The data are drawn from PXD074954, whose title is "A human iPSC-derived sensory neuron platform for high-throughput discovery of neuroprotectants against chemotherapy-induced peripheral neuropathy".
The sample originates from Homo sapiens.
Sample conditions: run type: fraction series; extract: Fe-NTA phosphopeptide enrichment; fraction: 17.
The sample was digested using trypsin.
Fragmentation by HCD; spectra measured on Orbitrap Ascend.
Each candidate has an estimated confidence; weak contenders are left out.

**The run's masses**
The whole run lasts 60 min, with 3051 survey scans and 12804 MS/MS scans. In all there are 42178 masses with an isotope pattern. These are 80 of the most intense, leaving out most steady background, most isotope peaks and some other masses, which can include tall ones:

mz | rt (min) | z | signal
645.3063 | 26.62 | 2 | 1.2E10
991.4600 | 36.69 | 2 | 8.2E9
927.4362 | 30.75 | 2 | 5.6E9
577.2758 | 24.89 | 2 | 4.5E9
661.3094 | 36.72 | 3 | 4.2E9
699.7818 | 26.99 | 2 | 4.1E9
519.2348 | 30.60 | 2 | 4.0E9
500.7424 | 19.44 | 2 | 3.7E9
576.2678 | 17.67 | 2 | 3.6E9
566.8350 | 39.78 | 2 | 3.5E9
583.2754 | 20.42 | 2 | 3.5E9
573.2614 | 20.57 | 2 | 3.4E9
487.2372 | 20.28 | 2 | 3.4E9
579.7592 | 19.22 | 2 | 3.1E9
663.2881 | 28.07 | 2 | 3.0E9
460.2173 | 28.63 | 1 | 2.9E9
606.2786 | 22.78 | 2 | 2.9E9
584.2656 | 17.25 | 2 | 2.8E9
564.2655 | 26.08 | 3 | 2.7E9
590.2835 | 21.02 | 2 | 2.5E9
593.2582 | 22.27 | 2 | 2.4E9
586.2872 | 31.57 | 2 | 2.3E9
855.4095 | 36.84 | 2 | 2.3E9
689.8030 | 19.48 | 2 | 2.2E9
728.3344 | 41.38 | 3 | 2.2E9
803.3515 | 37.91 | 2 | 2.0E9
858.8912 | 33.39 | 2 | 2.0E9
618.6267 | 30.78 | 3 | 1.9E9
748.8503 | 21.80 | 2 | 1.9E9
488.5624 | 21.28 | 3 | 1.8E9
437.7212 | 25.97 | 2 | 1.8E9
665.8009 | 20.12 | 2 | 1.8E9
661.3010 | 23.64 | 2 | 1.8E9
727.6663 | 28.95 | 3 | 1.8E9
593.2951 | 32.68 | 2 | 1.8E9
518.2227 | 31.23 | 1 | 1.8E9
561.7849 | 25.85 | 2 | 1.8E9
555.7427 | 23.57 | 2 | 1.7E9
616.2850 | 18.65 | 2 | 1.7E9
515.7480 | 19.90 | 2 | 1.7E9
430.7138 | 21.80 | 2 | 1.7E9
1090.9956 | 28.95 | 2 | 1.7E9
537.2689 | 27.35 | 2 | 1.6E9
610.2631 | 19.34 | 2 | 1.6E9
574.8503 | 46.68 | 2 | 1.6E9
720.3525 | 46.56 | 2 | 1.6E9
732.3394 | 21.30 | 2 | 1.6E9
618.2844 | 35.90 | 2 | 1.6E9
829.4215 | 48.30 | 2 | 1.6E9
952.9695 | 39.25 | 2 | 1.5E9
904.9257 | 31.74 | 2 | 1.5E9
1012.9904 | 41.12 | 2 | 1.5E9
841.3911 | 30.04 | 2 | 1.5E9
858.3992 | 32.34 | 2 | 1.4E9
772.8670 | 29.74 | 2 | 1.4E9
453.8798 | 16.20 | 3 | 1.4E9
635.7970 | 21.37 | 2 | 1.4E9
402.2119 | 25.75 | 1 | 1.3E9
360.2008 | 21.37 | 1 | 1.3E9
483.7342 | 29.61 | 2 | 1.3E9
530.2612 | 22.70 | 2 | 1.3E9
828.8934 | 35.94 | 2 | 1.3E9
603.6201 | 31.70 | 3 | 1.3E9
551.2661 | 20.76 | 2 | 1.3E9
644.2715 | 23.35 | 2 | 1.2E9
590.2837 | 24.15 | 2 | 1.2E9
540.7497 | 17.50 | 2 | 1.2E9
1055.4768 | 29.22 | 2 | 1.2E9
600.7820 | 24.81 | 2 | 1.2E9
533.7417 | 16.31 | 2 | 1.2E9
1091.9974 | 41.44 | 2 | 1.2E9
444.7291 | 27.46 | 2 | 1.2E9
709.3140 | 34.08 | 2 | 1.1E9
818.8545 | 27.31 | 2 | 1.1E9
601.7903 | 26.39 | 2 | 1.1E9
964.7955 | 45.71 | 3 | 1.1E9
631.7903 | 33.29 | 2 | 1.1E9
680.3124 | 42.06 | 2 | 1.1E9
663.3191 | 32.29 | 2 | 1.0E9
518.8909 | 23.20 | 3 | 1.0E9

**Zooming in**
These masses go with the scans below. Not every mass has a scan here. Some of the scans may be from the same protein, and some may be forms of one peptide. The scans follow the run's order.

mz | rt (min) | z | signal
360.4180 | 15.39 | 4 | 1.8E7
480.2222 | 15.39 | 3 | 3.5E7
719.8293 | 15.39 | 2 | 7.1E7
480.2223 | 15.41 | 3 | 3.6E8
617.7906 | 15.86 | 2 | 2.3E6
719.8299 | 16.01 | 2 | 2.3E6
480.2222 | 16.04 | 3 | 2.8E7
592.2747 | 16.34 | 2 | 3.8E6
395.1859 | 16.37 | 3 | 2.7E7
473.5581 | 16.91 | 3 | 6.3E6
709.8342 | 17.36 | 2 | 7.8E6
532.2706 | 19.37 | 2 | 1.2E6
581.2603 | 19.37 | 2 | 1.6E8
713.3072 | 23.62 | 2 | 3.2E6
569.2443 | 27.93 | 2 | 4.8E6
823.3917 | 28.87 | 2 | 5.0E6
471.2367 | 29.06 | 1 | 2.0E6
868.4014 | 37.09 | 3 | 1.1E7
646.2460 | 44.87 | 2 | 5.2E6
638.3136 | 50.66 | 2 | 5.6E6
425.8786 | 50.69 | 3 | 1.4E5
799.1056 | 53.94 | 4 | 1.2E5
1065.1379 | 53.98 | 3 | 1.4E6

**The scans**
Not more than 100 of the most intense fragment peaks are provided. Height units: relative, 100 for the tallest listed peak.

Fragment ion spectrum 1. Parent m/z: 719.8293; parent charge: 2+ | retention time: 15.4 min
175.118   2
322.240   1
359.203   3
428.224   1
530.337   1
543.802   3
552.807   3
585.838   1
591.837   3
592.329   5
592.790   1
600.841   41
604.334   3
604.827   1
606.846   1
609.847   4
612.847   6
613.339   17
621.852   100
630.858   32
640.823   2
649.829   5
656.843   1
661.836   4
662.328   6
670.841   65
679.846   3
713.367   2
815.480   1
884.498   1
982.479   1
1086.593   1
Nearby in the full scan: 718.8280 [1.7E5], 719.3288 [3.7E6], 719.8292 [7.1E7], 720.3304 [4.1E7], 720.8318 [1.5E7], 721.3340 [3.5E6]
Plausible peptides:
#1 (+304.21)-S(+79.97)RERS(+79.97)PSR [fairly confident, 90%]
Protein: Cleavage and polyadenylation specificity factor subunit 7 (CPSF7, Q8N684)
Interpreted peaks: 175.118 (y1); 359.203 (y3); 428.224 (y4-H3PO4); 713.367 (y6-H3PO4); 530.337 (b2-H3PO4); 815.480 (b4-H3PO4); 982.479 (b5-H3PO4); 670.841 (parent-H3PO4++)

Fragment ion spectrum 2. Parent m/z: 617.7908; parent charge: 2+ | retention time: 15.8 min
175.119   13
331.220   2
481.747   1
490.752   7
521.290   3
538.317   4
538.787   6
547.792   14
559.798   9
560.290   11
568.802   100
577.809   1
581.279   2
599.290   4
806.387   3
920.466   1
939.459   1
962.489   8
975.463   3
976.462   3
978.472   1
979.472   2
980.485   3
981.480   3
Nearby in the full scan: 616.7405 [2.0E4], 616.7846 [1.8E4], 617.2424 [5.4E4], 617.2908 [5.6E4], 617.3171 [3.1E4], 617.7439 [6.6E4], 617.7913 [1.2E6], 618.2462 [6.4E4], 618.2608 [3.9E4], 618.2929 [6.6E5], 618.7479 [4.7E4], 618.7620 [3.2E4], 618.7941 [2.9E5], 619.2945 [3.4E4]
Plausible peptides:
#1 (+304.21)-SESS(+79.97)ERR [tentative, 45%]
#2 (+304.21)-SES(+79.97)SERR [tentative, 45%]
The doubt is over which residue is modified.
Protein: RNA-binding protein 27 (RBM27, Q9P2N5)
Interpreted peaks under the best match: 175.119 (y1); 331.220 (y2); 521.290 (b2); 806.387 (b5-H3PO4); 962.489 (b6-H3PO4); 481.747 (b6-H3PO4++); 568.802 (parent-H3PO4++)

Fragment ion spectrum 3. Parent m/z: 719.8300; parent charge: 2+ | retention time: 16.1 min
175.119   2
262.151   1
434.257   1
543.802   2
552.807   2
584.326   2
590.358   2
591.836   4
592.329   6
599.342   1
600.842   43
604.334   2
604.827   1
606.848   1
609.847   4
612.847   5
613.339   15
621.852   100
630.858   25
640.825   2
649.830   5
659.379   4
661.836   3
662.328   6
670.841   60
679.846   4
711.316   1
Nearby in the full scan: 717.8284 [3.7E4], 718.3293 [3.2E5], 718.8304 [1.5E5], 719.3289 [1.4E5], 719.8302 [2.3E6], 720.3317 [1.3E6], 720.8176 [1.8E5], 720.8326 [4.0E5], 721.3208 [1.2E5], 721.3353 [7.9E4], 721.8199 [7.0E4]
Plausible peptides:
#1 (+304.21)-ERS(+79.97)PS(+79.97)RSR [fairly confident, 90%]
#2 (+304.21)-ERS(+79.97)PSRS(+79.97)R [doubtful, 5%]
The doubt is over which residue is modified.
Protein: Cleavage and polyadenylation specificity factor subunit 7 (CPSF7, Q8N684)
Interpreted peaks under the best match: 175.119 (y1); 262.151 (y2); 434.257 (b1); 590.358 (b2); 584.326 (y5-H3PO4); 659.379 (b3-H3PO4); 670.841 (parent-H3PO4++); 711.316 (parent-NH3++)

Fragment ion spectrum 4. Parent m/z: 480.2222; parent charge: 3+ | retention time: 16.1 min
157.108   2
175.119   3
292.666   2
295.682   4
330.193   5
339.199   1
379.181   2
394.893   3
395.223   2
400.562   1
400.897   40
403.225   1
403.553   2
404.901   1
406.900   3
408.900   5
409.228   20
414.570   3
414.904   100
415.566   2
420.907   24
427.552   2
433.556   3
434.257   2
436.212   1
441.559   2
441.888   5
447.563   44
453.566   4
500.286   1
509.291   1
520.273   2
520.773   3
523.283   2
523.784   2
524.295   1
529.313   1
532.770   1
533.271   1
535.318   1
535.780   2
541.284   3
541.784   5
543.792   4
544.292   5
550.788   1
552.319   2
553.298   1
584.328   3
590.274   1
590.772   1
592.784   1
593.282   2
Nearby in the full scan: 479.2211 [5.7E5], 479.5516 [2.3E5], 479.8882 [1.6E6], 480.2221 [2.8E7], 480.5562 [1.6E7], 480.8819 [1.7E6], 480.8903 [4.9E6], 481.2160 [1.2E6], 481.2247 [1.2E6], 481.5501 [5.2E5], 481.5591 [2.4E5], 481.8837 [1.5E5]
Plausible peptides:
#1 (+304.21)-ERS(+79.97)PSRS(+79.97)R [leaning, 80%]
#2 (+304.21)-ERS(+79.97)PS(+79.97)RSR [doubtful, 15%]
The doubt is over which residue is modified.
Protein: Cleavage and polyadenylation specificity factor subunit 7 (CPSF7, Q8N684)
Interpreted peaks under the best match: 175.119 (y1); 434.257 (b1); 295.682 (b2++); 379.181 (b3++); 157.108 (y1-H2O); 584.328 (y5-H3PO4); 292.666 (y5-H3PO4++); 330.193 (b3-H3PO4++); 500.286 (b6-H3PO4++); 447.563 (parent-H3PO4+++)

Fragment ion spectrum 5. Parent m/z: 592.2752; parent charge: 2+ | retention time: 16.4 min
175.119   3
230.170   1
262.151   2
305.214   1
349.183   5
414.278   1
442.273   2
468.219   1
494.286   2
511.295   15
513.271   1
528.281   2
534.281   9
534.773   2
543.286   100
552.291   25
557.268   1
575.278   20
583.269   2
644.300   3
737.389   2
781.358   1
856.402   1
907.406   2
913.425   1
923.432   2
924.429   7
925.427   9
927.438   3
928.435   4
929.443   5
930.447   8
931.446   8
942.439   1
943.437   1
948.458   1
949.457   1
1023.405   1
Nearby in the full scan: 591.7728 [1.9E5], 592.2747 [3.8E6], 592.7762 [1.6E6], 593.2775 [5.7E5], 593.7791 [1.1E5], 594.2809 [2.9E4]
Plausible peptides:
#1 (+304.21)-HS(+79.97)PESSR [confident, 99%]
Protein: Golgi-associated plant pathogenesis-related protein 1 (GLIPR2, Q9H4G4)
Interpreted peaks: 175.119 (y1); 262.151 (y2); 349.183 (y3); 575.278 (y5); 442.273 (b1); 557.268 (y5-H2O); 644.300 (y6-H3PO4); 511.295 (b2-H3PO4); 737.389 (b4-H3PO4); 414.278 (a1); 543.286 (parent-H3PO4++); 583.269 (parent-H2O++); 305.214 (whole tag)

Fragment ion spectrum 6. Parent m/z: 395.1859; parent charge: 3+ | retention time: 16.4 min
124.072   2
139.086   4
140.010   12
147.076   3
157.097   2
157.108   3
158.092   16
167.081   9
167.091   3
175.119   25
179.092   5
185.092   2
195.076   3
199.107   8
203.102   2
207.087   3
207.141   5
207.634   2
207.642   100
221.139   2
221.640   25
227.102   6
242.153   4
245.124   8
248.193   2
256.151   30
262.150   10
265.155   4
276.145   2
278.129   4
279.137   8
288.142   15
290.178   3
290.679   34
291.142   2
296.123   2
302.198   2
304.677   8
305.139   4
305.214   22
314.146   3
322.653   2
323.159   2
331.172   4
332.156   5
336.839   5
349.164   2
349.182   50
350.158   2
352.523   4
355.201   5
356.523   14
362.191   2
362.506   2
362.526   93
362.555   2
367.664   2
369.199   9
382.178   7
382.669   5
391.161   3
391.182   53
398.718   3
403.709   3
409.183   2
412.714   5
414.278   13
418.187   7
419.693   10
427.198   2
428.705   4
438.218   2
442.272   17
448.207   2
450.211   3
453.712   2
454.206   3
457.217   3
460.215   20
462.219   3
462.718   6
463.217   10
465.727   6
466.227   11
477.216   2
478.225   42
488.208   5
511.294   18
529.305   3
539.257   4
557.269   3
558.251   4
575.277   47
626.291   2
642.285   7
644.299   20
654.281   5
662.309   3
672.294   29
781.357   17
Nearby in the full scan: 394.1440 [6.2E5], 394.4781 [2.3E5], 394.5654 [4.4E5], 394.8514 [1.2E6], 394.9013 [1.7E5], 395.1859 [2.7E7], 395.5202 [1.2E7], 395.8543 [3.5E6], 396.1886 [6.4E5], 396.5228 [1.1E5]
Same neutral mass as scan 5, in a different charge state and at about the same time. The peaks in common include that scan's b1, y1, y2, y3 and y5.
Plausible peptides:
#1 (+304.21)-HS(+79.97)PESSR [confident, 99%]
Protein: Golgi-associated plant pathogenesis-related protein 1 (GLIPR2, Q9H4G4)
Interpreted peaks: 175.119 (y1); 262.150 (y2); 349.182 (y3); 478.225 (y4); 575.277 (y5); 288.142 (y5++); 442.272 (b1); 221.640 (b1++); 305.139 (b2++); 418.187 (b4++); 157.108 (y1-H2O); 158.092 (y1-NH3); 245.124 (y2-NH3); 331.172 (y3-H2O); 332.156 (y3-NH3); 460.215 (y4-H2O); 557.269 (y5-H2O); 558.251 (y5-NH3); 279.137 (y5-H2O++); 644.299 (y6-H3PO4); 322.653 (y6-H3PO4++); 511.294 (b2-H3PO4); 256.151 (b2-H3PO4++); 304.677 (b3-H3PO4++); 369.199 (b4-H3PO4++); 409.183 (b4-H2O++); 412.714 (b5-H3PO4++); 414.278 (a1); 362.526 (parent-H3PO4+++); 199.107 (internal PE-CO); 227.102 (internal PE); 305.214 (whole tag)

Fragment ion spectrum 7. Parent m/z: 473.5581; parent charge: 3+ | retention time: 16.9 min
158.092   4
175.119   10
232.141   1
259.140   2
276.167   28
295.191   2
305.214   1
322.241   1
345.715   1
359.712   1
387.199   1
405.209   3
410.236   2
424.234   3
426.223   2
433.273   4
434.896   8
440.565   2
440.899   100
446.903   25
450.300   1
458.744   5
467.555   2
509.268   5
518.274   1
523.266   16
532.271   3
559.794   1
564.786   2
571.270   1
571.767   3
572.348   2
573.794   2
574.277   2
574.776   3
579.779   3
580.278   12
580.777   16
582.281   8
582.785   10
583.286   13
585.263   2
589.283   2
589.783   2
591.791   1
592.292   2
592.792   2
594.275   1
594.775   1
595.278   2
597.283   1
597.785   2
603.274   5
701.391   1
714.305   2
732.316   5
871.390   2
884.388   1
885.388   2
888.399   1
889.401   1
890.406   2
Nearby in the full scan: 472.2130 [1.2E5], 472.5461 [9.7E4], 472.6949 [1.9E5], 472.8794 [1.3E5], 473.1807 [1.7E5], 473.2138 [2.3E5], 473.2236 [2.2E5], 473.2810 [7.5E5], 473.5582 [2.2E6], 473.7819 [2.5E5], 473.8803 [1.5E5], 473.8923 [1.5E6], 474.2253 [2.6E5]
Plausible peptides:
#1 (+304.21)-QREES(+79.97)ETR [confident, 99%]
Protein: Protein PRRC2C (PRRC2C, Q9Y520)
Interpreted peaks: 175.119 (y1); 276.167 (y2); 405.209 (y3); 433.273 (b1); 295.191 (b2++); 359.712 (b3++); 424.234 (b4++); 158.092 (y1-NH3); 259.140 (y2-NH3); 387.199 (y3-H2O); 603.274 (y5-H3PO4); 732.316 (y6-H3PO4); 572.348 (b2-NH3); 701.391 (b3-NH3); 458.744 (b5-H3PO4++); 523.266 (b6-H3PO4++); 573.794 (b7-H3PO4++); 440.899 (parent-H3PO4+++); 467.555 (parent-H2O+++); 305.214 (whole tag)

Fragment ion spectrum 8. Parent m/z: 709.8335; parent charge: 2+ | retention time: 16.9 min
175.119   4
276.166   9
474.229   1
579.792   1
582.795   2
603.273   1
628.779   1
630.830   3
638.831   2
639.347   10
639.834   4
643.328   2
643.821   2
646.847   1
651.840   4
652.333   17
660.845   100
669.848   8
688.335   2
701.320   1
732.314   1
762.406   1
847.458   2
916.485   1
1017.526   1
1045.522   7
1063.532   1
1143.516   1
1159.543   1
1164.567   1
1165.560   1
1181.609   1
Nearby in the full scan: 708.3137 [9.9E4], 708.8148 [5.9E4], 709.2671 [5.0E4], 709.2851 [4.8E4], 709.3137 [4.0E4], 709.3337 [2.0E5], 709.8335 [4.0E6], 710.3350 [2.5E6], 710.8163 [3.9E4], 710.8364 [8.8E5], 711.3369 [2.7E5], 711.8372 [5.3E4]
Plausible peptides:
#1 (+304.21)-QREES(+79.97)ETR [fairly confident, 95%]
Protein: Protein PRRC2C (PRRC2C, Q9Y520)
Interpreted peaks: 175.119 (y1); 276.166 (y2); 847.458 (b4); 1143.516 (b6); 474.229 (y4-H3PO4); 603.273 (y5-H3PO4); 732.314 (y6-H3PO4); 916.485 (b5-H3PO4); 1045.522 (b6-H3PO4); 660.845 (parent-H3PO4++); 701.320 (parent-NH3++)

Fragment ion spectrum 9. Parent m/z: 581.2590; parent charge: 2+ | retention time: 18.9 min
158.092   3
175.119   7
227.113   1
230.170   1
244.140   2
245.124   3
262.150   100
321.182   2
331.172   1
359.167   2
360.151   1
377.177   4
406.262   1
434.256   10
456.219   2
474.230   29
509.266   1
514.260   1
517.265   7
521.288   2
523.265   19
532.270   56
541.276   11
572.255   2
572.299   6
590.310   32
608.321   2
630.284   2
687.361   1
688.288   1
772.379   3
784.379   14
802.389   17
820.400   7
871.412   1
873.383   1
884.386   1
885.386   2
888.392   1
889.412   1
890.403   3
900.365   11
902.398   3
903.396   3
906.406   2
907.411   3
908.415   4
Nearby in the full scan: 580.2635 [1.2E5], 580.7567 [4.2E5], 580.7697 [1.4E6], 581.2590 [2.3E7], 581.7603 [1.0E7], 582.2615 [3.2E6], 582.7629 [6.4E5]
Plausible peptides:
#1 (+304.21)-SES(+79.97)PDSR [fairly confident, 90%]
#2 (+304.21)-ESS(+79.97)PDSR [doubtful, 10%]
The order of two neighbouring residues is in doubt.
Protein: Krueppel-like factor 12 (KLF12, Q9Y4X4)
Interpreted peaks under the best match: 175.119 (y1); 262.150 (y2); 377.177 (y3); 474.230 (y4); 521.288 (b2); 688.288 (b3); 900.365 (b5); 158.092 (y1-NH3); 244.140 (y2-H2O); 245.124 (y2-NH3); 359.167 (y3-H2O); 360.151 (y3-NH3); 456.219 (y4-H2O); 590.310 (b3-H3PO4); 687.361 (b4-H3PO4); 802.389 (b5-H3PO4); 889.412 (b6-H3PO4); 532.270 (parent-H3PO4++); 572.255 (parent-H2O++)

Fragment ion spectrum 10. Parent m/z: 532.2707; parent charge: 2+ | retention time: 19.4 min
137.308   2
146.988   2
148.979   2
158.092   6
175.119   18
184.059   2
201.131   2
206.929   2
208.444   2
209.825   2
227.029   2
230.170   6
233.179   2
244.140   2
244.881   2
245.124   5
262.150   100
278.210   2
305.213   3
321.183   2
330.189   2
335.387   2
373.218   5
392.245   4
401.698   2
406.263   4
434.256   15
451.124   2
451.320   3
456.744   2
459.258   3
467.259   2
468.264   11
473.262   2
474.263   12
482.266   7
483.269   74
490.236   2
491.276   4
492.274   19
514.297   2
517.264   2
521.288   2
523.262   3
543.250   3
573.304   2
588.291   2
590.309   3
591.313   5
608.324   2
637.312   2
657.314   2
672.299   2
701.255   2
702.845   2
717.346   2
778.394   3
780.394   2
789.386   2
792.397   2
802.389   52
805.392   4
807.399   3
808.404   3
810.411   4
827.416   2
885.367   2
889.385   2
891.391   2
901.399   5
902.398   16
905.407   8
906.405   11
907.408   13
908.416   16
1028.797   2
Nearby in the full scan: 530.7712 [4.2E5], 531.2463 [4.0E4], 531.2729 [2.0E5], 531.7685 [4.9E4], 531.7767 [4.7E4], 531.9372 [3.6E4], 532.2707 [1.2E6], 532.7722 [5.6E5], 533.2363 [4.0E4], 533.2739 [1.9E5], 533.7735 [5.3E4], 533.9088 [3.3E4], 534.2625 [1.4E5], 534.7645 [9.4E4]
Plausible peptides:
#1 (+304.21)-SES(-18.01)PDSR [tentative, 45%]
#2 (+304.21)-SESPD(-18.01)SR [doubtful, 35%]
The doubt is over which residue is modified.
Protein: Krueppel-like factor 12 (KLF12, Q9Y4X4), if the peptide is right
Interpreted peaks under the best match: 175.119 (y1); 262.150 (y2); 543.250 (y5); 672.299 (y6); 392.245 (b1); 521.288 (b2); 590.309 (b3); 802.389 (b5); 158.092 (y1-NH3); 244.140 (y2-H2O); 245.124 (y2-NH3); 523.262 (parent-H2O++); 305.213 (whole tag)

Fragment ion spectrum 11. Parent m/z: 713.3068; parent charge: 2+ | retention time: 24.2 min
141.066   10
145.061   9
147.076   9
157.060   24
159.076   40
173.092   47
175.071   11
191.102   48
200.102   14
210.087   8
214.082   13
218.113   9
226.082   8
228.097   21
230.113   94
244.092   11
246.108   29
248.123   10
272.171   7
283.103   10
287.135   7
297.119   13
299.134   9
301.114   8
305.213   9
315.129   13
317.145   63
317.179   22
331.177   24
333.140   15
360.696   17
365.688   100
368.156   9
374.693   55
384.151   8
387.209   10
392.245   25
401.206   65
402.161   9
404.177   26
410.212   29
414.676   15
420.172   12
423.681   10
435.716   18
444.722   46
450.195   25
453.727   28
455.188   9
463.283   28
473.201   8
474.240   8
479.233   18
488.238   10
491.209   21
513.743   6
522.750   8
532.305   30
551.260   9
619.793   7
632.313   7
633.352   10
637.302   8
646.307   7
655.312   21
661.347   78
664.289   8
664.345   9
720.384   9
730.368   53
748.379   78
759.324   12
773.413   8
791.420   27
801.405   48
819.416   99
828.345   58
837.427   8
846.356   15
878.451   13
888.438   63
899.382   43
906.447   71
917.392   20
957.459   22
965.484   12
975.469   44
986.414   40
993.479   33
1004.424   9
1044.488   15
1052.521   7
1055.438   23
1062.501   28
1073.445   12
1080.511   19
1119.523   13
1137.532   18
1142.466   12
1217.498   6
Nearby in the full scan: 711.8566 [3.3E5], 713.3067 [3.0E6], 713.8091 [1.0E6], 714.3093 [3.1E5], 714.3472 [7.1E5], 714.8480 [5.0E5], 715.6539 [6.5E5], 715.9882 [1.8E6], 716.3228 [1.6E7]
Plausible peptides:
#1 (+304.21)-SAS(+79.97)ESASSSGTA [confident, 99%]
Protein: Receptor expression-enhancing protein 1 (REEP1, Q9H902)
Interpreted peaks: 191.102 (y2); 248.123 (y3); 392.245 (b1); 463.283 (b2); 759.324 (b4); 846.356 (b5); 917.392 (b6); 1004.424 (b7); 173.092 (y2-H2O); 230.113 (y3-H2O); 317.145 (y4-H2O); 404.177 (y5-H2O); 491.209 (y6-H2O); 532.305 (b3-H3PO4); 661.347 (b4-H3PO4); 748.379 (b5-H3PO4); 828.345 (b5-H2O); 819.416 (b6-H3PO4); 899.382 (b6-H2O); 906.447 (b7-H3PO4); 986.414 (b7-H2O); 993.479 (b8-H3PO4); 1073.445 (b8-H2O); 1080.511 (b9-H3PO4); 1137.532 (b10-H3PO4); 1217.498 (b10-H2O); 141.066 (internal SA-H2O); 145.061 (internal SG); 147.076 (internal SS-CO); 157.060 (internal SS-H2O); 159.076 (internal SA); 175.071 (internal SS); 228.097 (internal SAS-H2O); 246.108 (internal SAS); 333.140 (internal SASS); 305.213 (whole tag)

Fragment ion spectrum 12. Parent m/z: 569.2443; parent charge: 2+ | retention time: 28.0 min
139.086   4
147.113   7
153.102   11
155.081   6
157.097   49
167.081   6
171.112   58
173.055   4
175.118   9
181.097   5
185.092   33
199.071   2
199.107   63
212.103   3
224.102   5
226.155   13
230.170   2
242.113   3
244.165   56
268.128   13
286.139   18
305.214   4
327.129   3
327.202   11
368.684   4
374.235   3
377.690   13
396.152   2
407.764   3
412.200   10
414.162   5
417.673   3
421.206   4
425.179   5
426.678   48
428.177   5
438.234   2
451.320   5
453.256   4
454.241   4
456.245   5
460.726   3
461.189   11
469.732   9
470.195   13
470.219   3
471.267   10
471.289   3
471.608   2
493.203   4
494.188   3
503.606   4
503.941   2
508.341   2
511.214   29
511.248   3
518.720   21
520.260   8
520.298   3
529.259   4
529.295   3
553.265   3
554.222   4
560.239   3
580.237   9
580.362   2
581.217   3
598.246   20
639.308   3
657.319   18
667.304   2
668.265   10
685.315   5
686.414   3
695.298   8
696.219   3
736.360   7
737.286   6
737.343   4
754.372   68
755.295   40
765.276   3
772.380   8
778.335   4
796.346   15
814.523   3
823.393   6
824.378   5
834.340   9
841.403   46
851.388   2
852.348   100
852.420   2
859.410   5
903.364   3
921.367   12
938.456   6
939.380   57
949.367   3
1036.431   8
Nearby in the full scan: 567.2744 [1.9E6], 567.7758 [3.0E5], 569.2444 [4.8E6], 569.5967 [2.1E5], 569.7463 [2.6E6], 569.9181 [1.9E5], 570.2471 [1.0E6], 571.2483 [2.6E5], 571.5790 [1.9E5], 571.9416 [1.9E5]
Plausible peptides: no peptide assigned

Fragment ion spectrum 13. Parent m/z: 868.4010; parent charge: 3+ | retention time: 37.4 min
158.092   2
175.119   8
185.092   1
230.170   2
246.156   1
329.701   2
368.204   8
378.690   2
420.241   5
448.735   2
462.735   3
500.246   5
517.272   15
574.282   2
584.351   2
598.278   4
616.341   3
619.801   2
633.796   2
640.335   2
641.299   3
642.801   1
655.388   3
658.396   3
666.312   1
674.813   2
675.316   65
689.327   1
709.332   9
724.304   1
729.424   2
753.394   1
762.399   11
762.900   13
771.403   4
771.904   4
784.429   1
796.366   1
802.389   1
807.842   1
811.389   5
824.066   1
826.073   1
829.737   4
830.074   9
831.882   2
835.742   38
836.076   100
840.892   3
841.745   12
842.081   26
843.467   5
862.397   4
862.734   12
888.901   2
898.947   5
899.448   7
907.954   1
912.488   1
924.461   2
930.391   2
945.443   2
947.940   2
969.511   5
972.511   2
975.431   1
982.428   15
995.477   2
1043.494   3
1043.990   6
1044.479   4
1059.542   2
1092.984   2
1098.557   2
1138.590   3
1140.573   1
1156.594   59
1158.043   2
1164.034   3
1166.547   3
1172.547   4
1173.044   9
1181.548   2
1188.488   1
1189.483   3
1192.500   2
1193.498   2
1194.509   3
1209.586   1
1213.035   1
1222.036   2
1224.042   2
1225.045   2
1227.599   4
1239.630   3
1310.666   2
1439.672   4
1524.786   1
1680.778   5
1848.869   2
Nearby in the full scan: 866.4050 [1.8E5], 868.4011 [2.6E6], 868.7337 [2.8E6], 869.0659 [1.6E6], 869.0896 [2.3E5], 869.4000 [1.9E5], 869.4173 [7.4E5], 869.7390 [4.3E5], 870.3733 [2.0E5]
Plausible peptides:
#1 (+304.21)-DSSDSADGRAT(+79.97)PSENLVPSSAR [confident, 99%]
Protein: Cleavage and polyadenylation specificity factor subunit 7 (CPSF7, Q8N684)
Interpreted peaks: 175.119 (y1); 246.156 (y2); 517.272 (y5); 616.341 (y6); 729.424 (y7); 843.467 (y8); 972.511 (y9); 1059.542 (y10); 1156.594 (y11); 811.389 (y15++); 947.940 (y18++); 420.241 (b1); 709.332 (b4); 796.366 (b5); 982.428 (b7); 598.278 (b9++); 633.796 (b10++); 724.304 (b11++); 158.092 (y1-NH3); 500.246 (y5-NH3); 1138.590 (y11-H2O); 1239.630 (y12-H3PO4); 1310.666 (y13-H3PO4); 762.399 (y15-H3PO4++); 802.389 (y15-H2O++); 898.947 (y18-H3PO4++); 675.316 (b11-H3PO4++); 831.882 (b14-H3PO4++); 888.901 (b15-H3PO4++); 945.443 (b16-H3PO4++); 1043.494 (b18-H3PO4++); 835.742 (parent-H3PO4+++); 862.397 (parent-H2O+++); 185.092 (internal PS); 762.900 (y15-H3PO4++ iso1); 836.076 (parent-H3PO4+++ iso1); 862.734 (parent-H2O+++ iso1); 899.448 (y18-H3PO4++ iso1); 1043.990 (b18-H3PO4++ iso1)

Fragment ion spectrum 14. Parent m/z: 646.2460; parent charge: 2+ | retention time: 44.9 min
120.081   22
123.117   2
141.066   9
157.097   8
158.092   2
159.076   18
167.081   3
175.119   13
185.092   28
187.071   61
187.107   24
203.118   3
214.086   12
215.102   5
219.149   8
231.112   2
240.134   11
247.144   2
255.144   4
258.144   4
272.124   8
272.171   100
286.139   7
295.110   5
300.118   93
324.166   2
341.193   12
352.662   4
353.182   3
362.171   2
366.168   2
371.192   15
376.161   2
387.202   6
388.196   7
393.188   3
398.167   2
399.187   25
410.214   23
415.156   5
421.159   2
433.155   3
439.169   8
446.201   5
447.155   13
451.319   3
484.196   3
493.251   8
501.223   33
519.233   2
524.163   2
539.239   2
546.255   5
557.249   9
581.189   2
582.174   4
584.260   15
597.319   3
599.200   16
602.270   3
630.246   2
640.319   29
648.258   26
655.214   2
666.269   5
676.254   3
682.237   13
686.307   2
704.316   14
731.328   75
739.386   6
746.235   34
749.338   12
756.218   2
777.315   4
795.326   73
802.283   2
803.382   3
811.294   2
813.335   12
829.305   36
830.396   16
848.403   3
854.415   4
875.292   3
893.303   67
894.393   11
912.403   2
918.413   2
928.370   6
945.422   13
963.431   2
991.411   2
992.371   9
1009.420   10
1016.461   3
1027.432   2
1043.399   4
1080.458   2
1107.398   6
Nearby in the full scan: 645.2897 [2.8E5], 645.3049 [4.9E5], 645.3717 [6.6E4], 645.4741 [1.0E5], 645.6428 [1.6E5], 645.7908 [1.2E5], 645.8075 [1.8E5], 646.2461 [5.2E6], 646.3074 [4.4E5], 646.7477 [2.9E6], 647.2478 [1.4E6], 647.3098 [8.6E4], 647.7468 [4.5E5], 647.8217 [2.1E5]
Plausible peptides:
#1 (+42.01)-AADVFM(+15.99)C(+57.02)S(+79.97)PR [confident, 99%]
Protein: MLX-interacting protein (MLXIP, Q9HAP2)
Interpreted peaks: 175.119 (y1); 272.171 (y2); 439.169 (y3); 599.200 (y4); 746.235 (y5); 893.303 (y6); 447.155 (y6++); 992.371 (y7); 1107.398 (y8); 185.092 (b2); 300.118 (b3); 399.187 (b4); 546.255 (b5); 158.092 (y1-NH3); 255.144 (y2-NH3); 341.193 (y3-H3PO4); 421.159 (y3-H2O); 501.223 (y4-H3PO4); 581.189 (y4-H2O); 582.174 (y4-NH3); 648.258 (y5-H3PO4); 682.237 (y5-CH4SO); 795.326 (y6-H3PO4); 829.305 (y6-CH4SO); 875.292 (y6-H2O); 398.167 (y6-H3PO4++); 415.156 (y6-CH4SO++); 894.393 (y7-H3PO4); 928.370 (y7-CH4SO); 1009.420 (y8-H3PO4); 1043.399 (y8-CH4SO); 1080.458 (y9-H3PO4); 167.081 (b2-H2O); 157.097 (a2); 272.124 (a3); 371.192 (a4); 159.076 (internal AD-CO); 187.071 (internal AD); 187.107 (internal DV-CO); 215.102 (internal DV); 219.149 (internal VF-CO); 247.144 (internal VF); 286.139 (internal ADV); 295.110 (internal FM(+15.99)); 362.171 (internal DVF); 120.081 (Imm-F)

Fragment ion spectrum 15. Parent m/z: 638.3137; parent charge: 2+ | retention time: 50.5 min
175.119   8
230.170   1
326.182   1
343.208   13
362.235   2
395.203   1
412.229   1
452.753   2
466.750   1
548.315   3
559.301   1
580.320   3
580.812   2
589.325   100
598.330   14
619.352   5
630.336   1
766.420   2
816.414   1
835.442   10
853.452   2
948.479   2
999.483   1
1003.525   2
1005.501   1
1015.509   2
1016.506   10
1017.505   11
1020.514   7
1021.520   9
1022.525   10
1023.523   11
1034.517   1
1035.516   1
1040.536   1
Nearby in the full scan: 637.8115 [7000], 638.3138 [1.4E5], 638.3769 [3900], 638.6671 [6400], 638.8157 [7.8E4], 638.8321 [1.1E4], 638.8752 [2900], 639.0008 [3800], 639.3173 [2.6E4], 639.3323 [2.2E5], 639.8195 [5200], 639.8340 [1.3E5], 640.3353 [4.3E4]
Plausible peptides:
#1 (+304.21)-GWAFS(+79.97)PAR [confident, 99%]
Protein: Immunoglobulin-like domain-containing receptor 2 (ILDR2, Q71H61)
Interpreted peaks: 175.119 (y1); 343.208 (y3); 362.235 (b1); 548.315 (b2); 619.352 (b3); 766.420 (b4); 326.182 (y3-NH3); 412.229 (y4-H3PO4); 559.301 (y5-H3PO4); 630.336 (y6-H3PO4); 816.414 (y7-H3PO4); 835.442 (b5-H3PO4); 1003.525 (b7-H3PO4); 589.325 (parent-H3PO4++)

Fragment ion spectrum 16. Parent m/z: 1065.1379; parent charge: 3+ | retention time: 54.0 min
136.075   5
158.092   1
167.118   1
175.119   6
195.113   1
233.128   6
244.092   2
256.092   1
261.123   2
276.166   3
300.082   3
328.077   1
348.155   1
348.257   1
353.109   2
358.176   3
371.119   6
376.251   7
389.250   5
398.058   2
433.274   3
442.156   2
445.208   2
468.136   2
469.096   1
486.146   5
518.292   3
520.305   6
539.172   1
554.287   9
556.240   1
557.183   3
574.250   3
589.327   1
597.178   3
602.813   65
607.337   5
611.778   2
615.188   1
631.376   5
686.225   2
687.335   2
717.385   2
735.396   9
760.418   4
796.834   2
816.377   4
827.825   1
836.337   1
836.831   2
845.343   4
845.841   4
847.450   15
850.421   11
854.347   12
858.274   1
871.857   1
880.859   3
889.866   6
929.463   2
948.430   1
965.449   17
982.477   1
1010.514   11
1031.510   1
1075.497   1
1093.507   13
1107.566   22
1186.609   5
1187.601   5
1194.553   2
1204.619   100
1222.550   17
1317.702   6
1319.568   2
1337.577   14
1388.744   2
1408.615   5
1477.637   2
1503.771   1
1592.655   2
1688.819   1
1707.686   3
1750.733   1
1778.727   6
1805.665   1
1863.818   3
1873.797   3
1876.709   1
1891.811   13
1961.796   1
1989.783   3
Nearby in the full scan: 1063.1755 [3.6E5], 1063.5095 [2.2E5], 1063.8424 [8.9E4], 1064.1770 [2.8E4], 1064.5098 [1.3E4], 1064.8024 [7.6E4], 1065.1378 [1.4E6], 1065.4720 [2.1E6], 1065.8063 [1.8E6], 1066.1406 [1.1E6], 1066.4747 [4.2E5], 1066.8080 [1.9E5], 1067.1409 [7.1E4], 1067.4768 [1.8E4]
Plausible peptides:
#1 (+304.21)-AGSSQDDQEDAS(+79.97)DDALPPYSELELTR [confident, 99%]
Protein: Immunoglobulin-like domain-containing receptor 2 (ILDR2, Q71H61)
Interpreted peaks: 175.119 (y1); 276.166 (y2); 389.250 (y3); 518.292 (y4); 631.376 (y5); 760.418 (y6); 847.450 (y7); 1010.514 (y8); 1107.566 (y9); 554.287 (y9++); 1204.619 (y10); 602.813 (y10++); 1317.702 (y11); 1388.744 (y12); 1503.771 (y13); 376.251 (b1); 433.274 (b2); 520.305 (b3); 607.337 (b4); 735.396 (b5); 850.421 (b6); 965.449 (b7); 1093.507 (b8); 1222.550 (b9); 1337.577 (b10); 1408.615 (b11); 1805.665 (b14); 1876.709 (b15); 1989.783 (b16); 158.092 (y1-NH3); 1186.609 (y10-H2O); 1187.601 (y10-NH3); 589.327 (b4-H2O); 717.385 (b5-H2O); 948.430 (b7-NH3); 1075.497 (b8-H2O); 1319.568 (b10-H2O); 1477.637 (b12-H3PO4); 1592.655 (b13-H3PO4); 1707.686 (b14-H3PO4); 1778.727 (b15-H3PO4); 1891.811 (b16-H3PO4); 348.257 (a1); 1194.553 (a9); 1961.796 (a16); 167.118 (internal PP-CO); 195.113 (internal PP); 233.128 (internal PY-CO); 244.092 (internal QD); 261.123 (internal PY); 348.155 (internal PYS); 358.176 (internal PPY); 398.058 (internal S(+79.97)DD); 445.208 (internal PPYS); 469.096 (internal DAS(+79.97)D); 574.250 (internal PPYSE); 687.335 (internal PPYSEL); 136.075 (Imm-Y)

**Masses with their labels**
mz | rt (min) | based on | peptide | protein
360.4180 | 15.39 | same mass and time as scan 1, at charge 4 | (+304.21)-S(+79.97)RERS(+79.97)PSR | CPSF7
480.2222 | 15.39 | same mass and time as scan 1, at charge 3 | (+304.21)-S(+79.97)RERS(+79.97)PSR | CPSF7
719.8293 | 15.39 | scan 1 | (+304.21)-S(+79.97)RERS(+79.97)PSR | CPSF7
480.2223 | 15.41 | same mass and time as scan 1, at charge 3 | (+304.21)-S(+79.97)RERS(+79.97)PSR | CPSF7
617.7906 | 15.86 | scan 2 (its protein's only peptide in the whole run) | (+304.21)-SESS(+79.97)ERR (site uncertain) | RBM27 (rests on one peptide)
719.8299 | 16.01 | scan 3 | (+304.21)-ERS(+79.97)PS(+79.97)RSR (site uncertain) | CPSF7
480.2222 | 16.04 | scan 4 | (+304.21)-ERS(+79.97)PSRS(+79.97)R (site uncertain) | CPSF7
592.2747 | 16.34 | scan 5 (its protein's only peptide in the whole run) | (+304.21)-HS(+79.97)PESSR | GLIPR2 (rests on one peptide)
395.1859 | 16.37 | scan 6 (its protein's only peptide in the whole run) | (+304.21)-HS(+79.97)PESSR | GLIPR2 (rests on one peptide)
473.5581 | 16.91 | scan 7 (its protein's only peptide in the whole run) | (+304.21)-QREES(+79.97)ETR | PRRC2C (rests on one peptide)
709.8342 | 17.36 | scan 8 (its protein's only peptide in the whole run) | (+304.21)-QREES(+79.97)ETR | PRRC2C (rests on one peptide)
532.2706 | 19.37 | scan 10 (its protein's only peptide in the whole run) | (+304.21)-SES(-18.01)PDSR (only a guess) | KLF12, if the peptide is right (rests on one peptide)
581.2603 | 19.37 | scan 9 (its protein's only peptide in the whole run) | (+304.21)-SES(+79.97)PDSR | KLF12 (rests on one peptide)
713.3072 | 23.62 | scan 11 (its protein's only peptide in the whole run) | (+304.21)-SAS(+79.97)ESASSSGTA | REEP1 (rests on one peptide)
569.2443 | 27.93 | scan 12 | unassigned | -
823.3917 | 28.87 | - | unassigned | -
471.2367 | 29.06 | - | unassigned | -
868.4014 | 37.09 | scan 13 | (+304.21)-DSSDSADGRAT(+79.97)PSENLVPSSAR | CPSF7
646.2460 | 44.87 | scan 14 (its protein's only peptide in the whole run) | (+42.01)-AADVFM(+15.99)C(+57.02)S(+79.97)PR | MLXIP (rests on one peptide)
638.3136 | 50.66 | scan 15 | (+304.21)-GWAFS(+79.97)PAR | ILDR2
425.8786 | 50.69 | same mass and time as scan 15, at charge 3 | (+304.21)-GWAFS(+79.97)PAR | ILDR2
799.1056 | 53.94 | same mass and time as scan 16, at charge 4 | (+304.21)-AGSSQDDQEDAS(+79.97)DDALPPYSELELTR | ILDR2
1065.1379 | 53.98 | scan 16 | (+304.21)-AGSSQDDQEDAS(+79.97)DDALPPYSELELTR | ILDR2

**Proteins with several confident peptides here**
- Scans 1, 3, 4 and 13: 3 peptides of Cleavage and polyadenylation specificity factor subunit 7 (CPSF7, Q8N684). These scans cover residues 193-214 and 423-432 of its 471 residues.
- Scans 15 and 16: 2 peptides of Immunoglobulin-like domain-containing receptor 2 (ILDR2, Q71H61). These scans cover residues 494-501 and 576-601 of its 639 residues.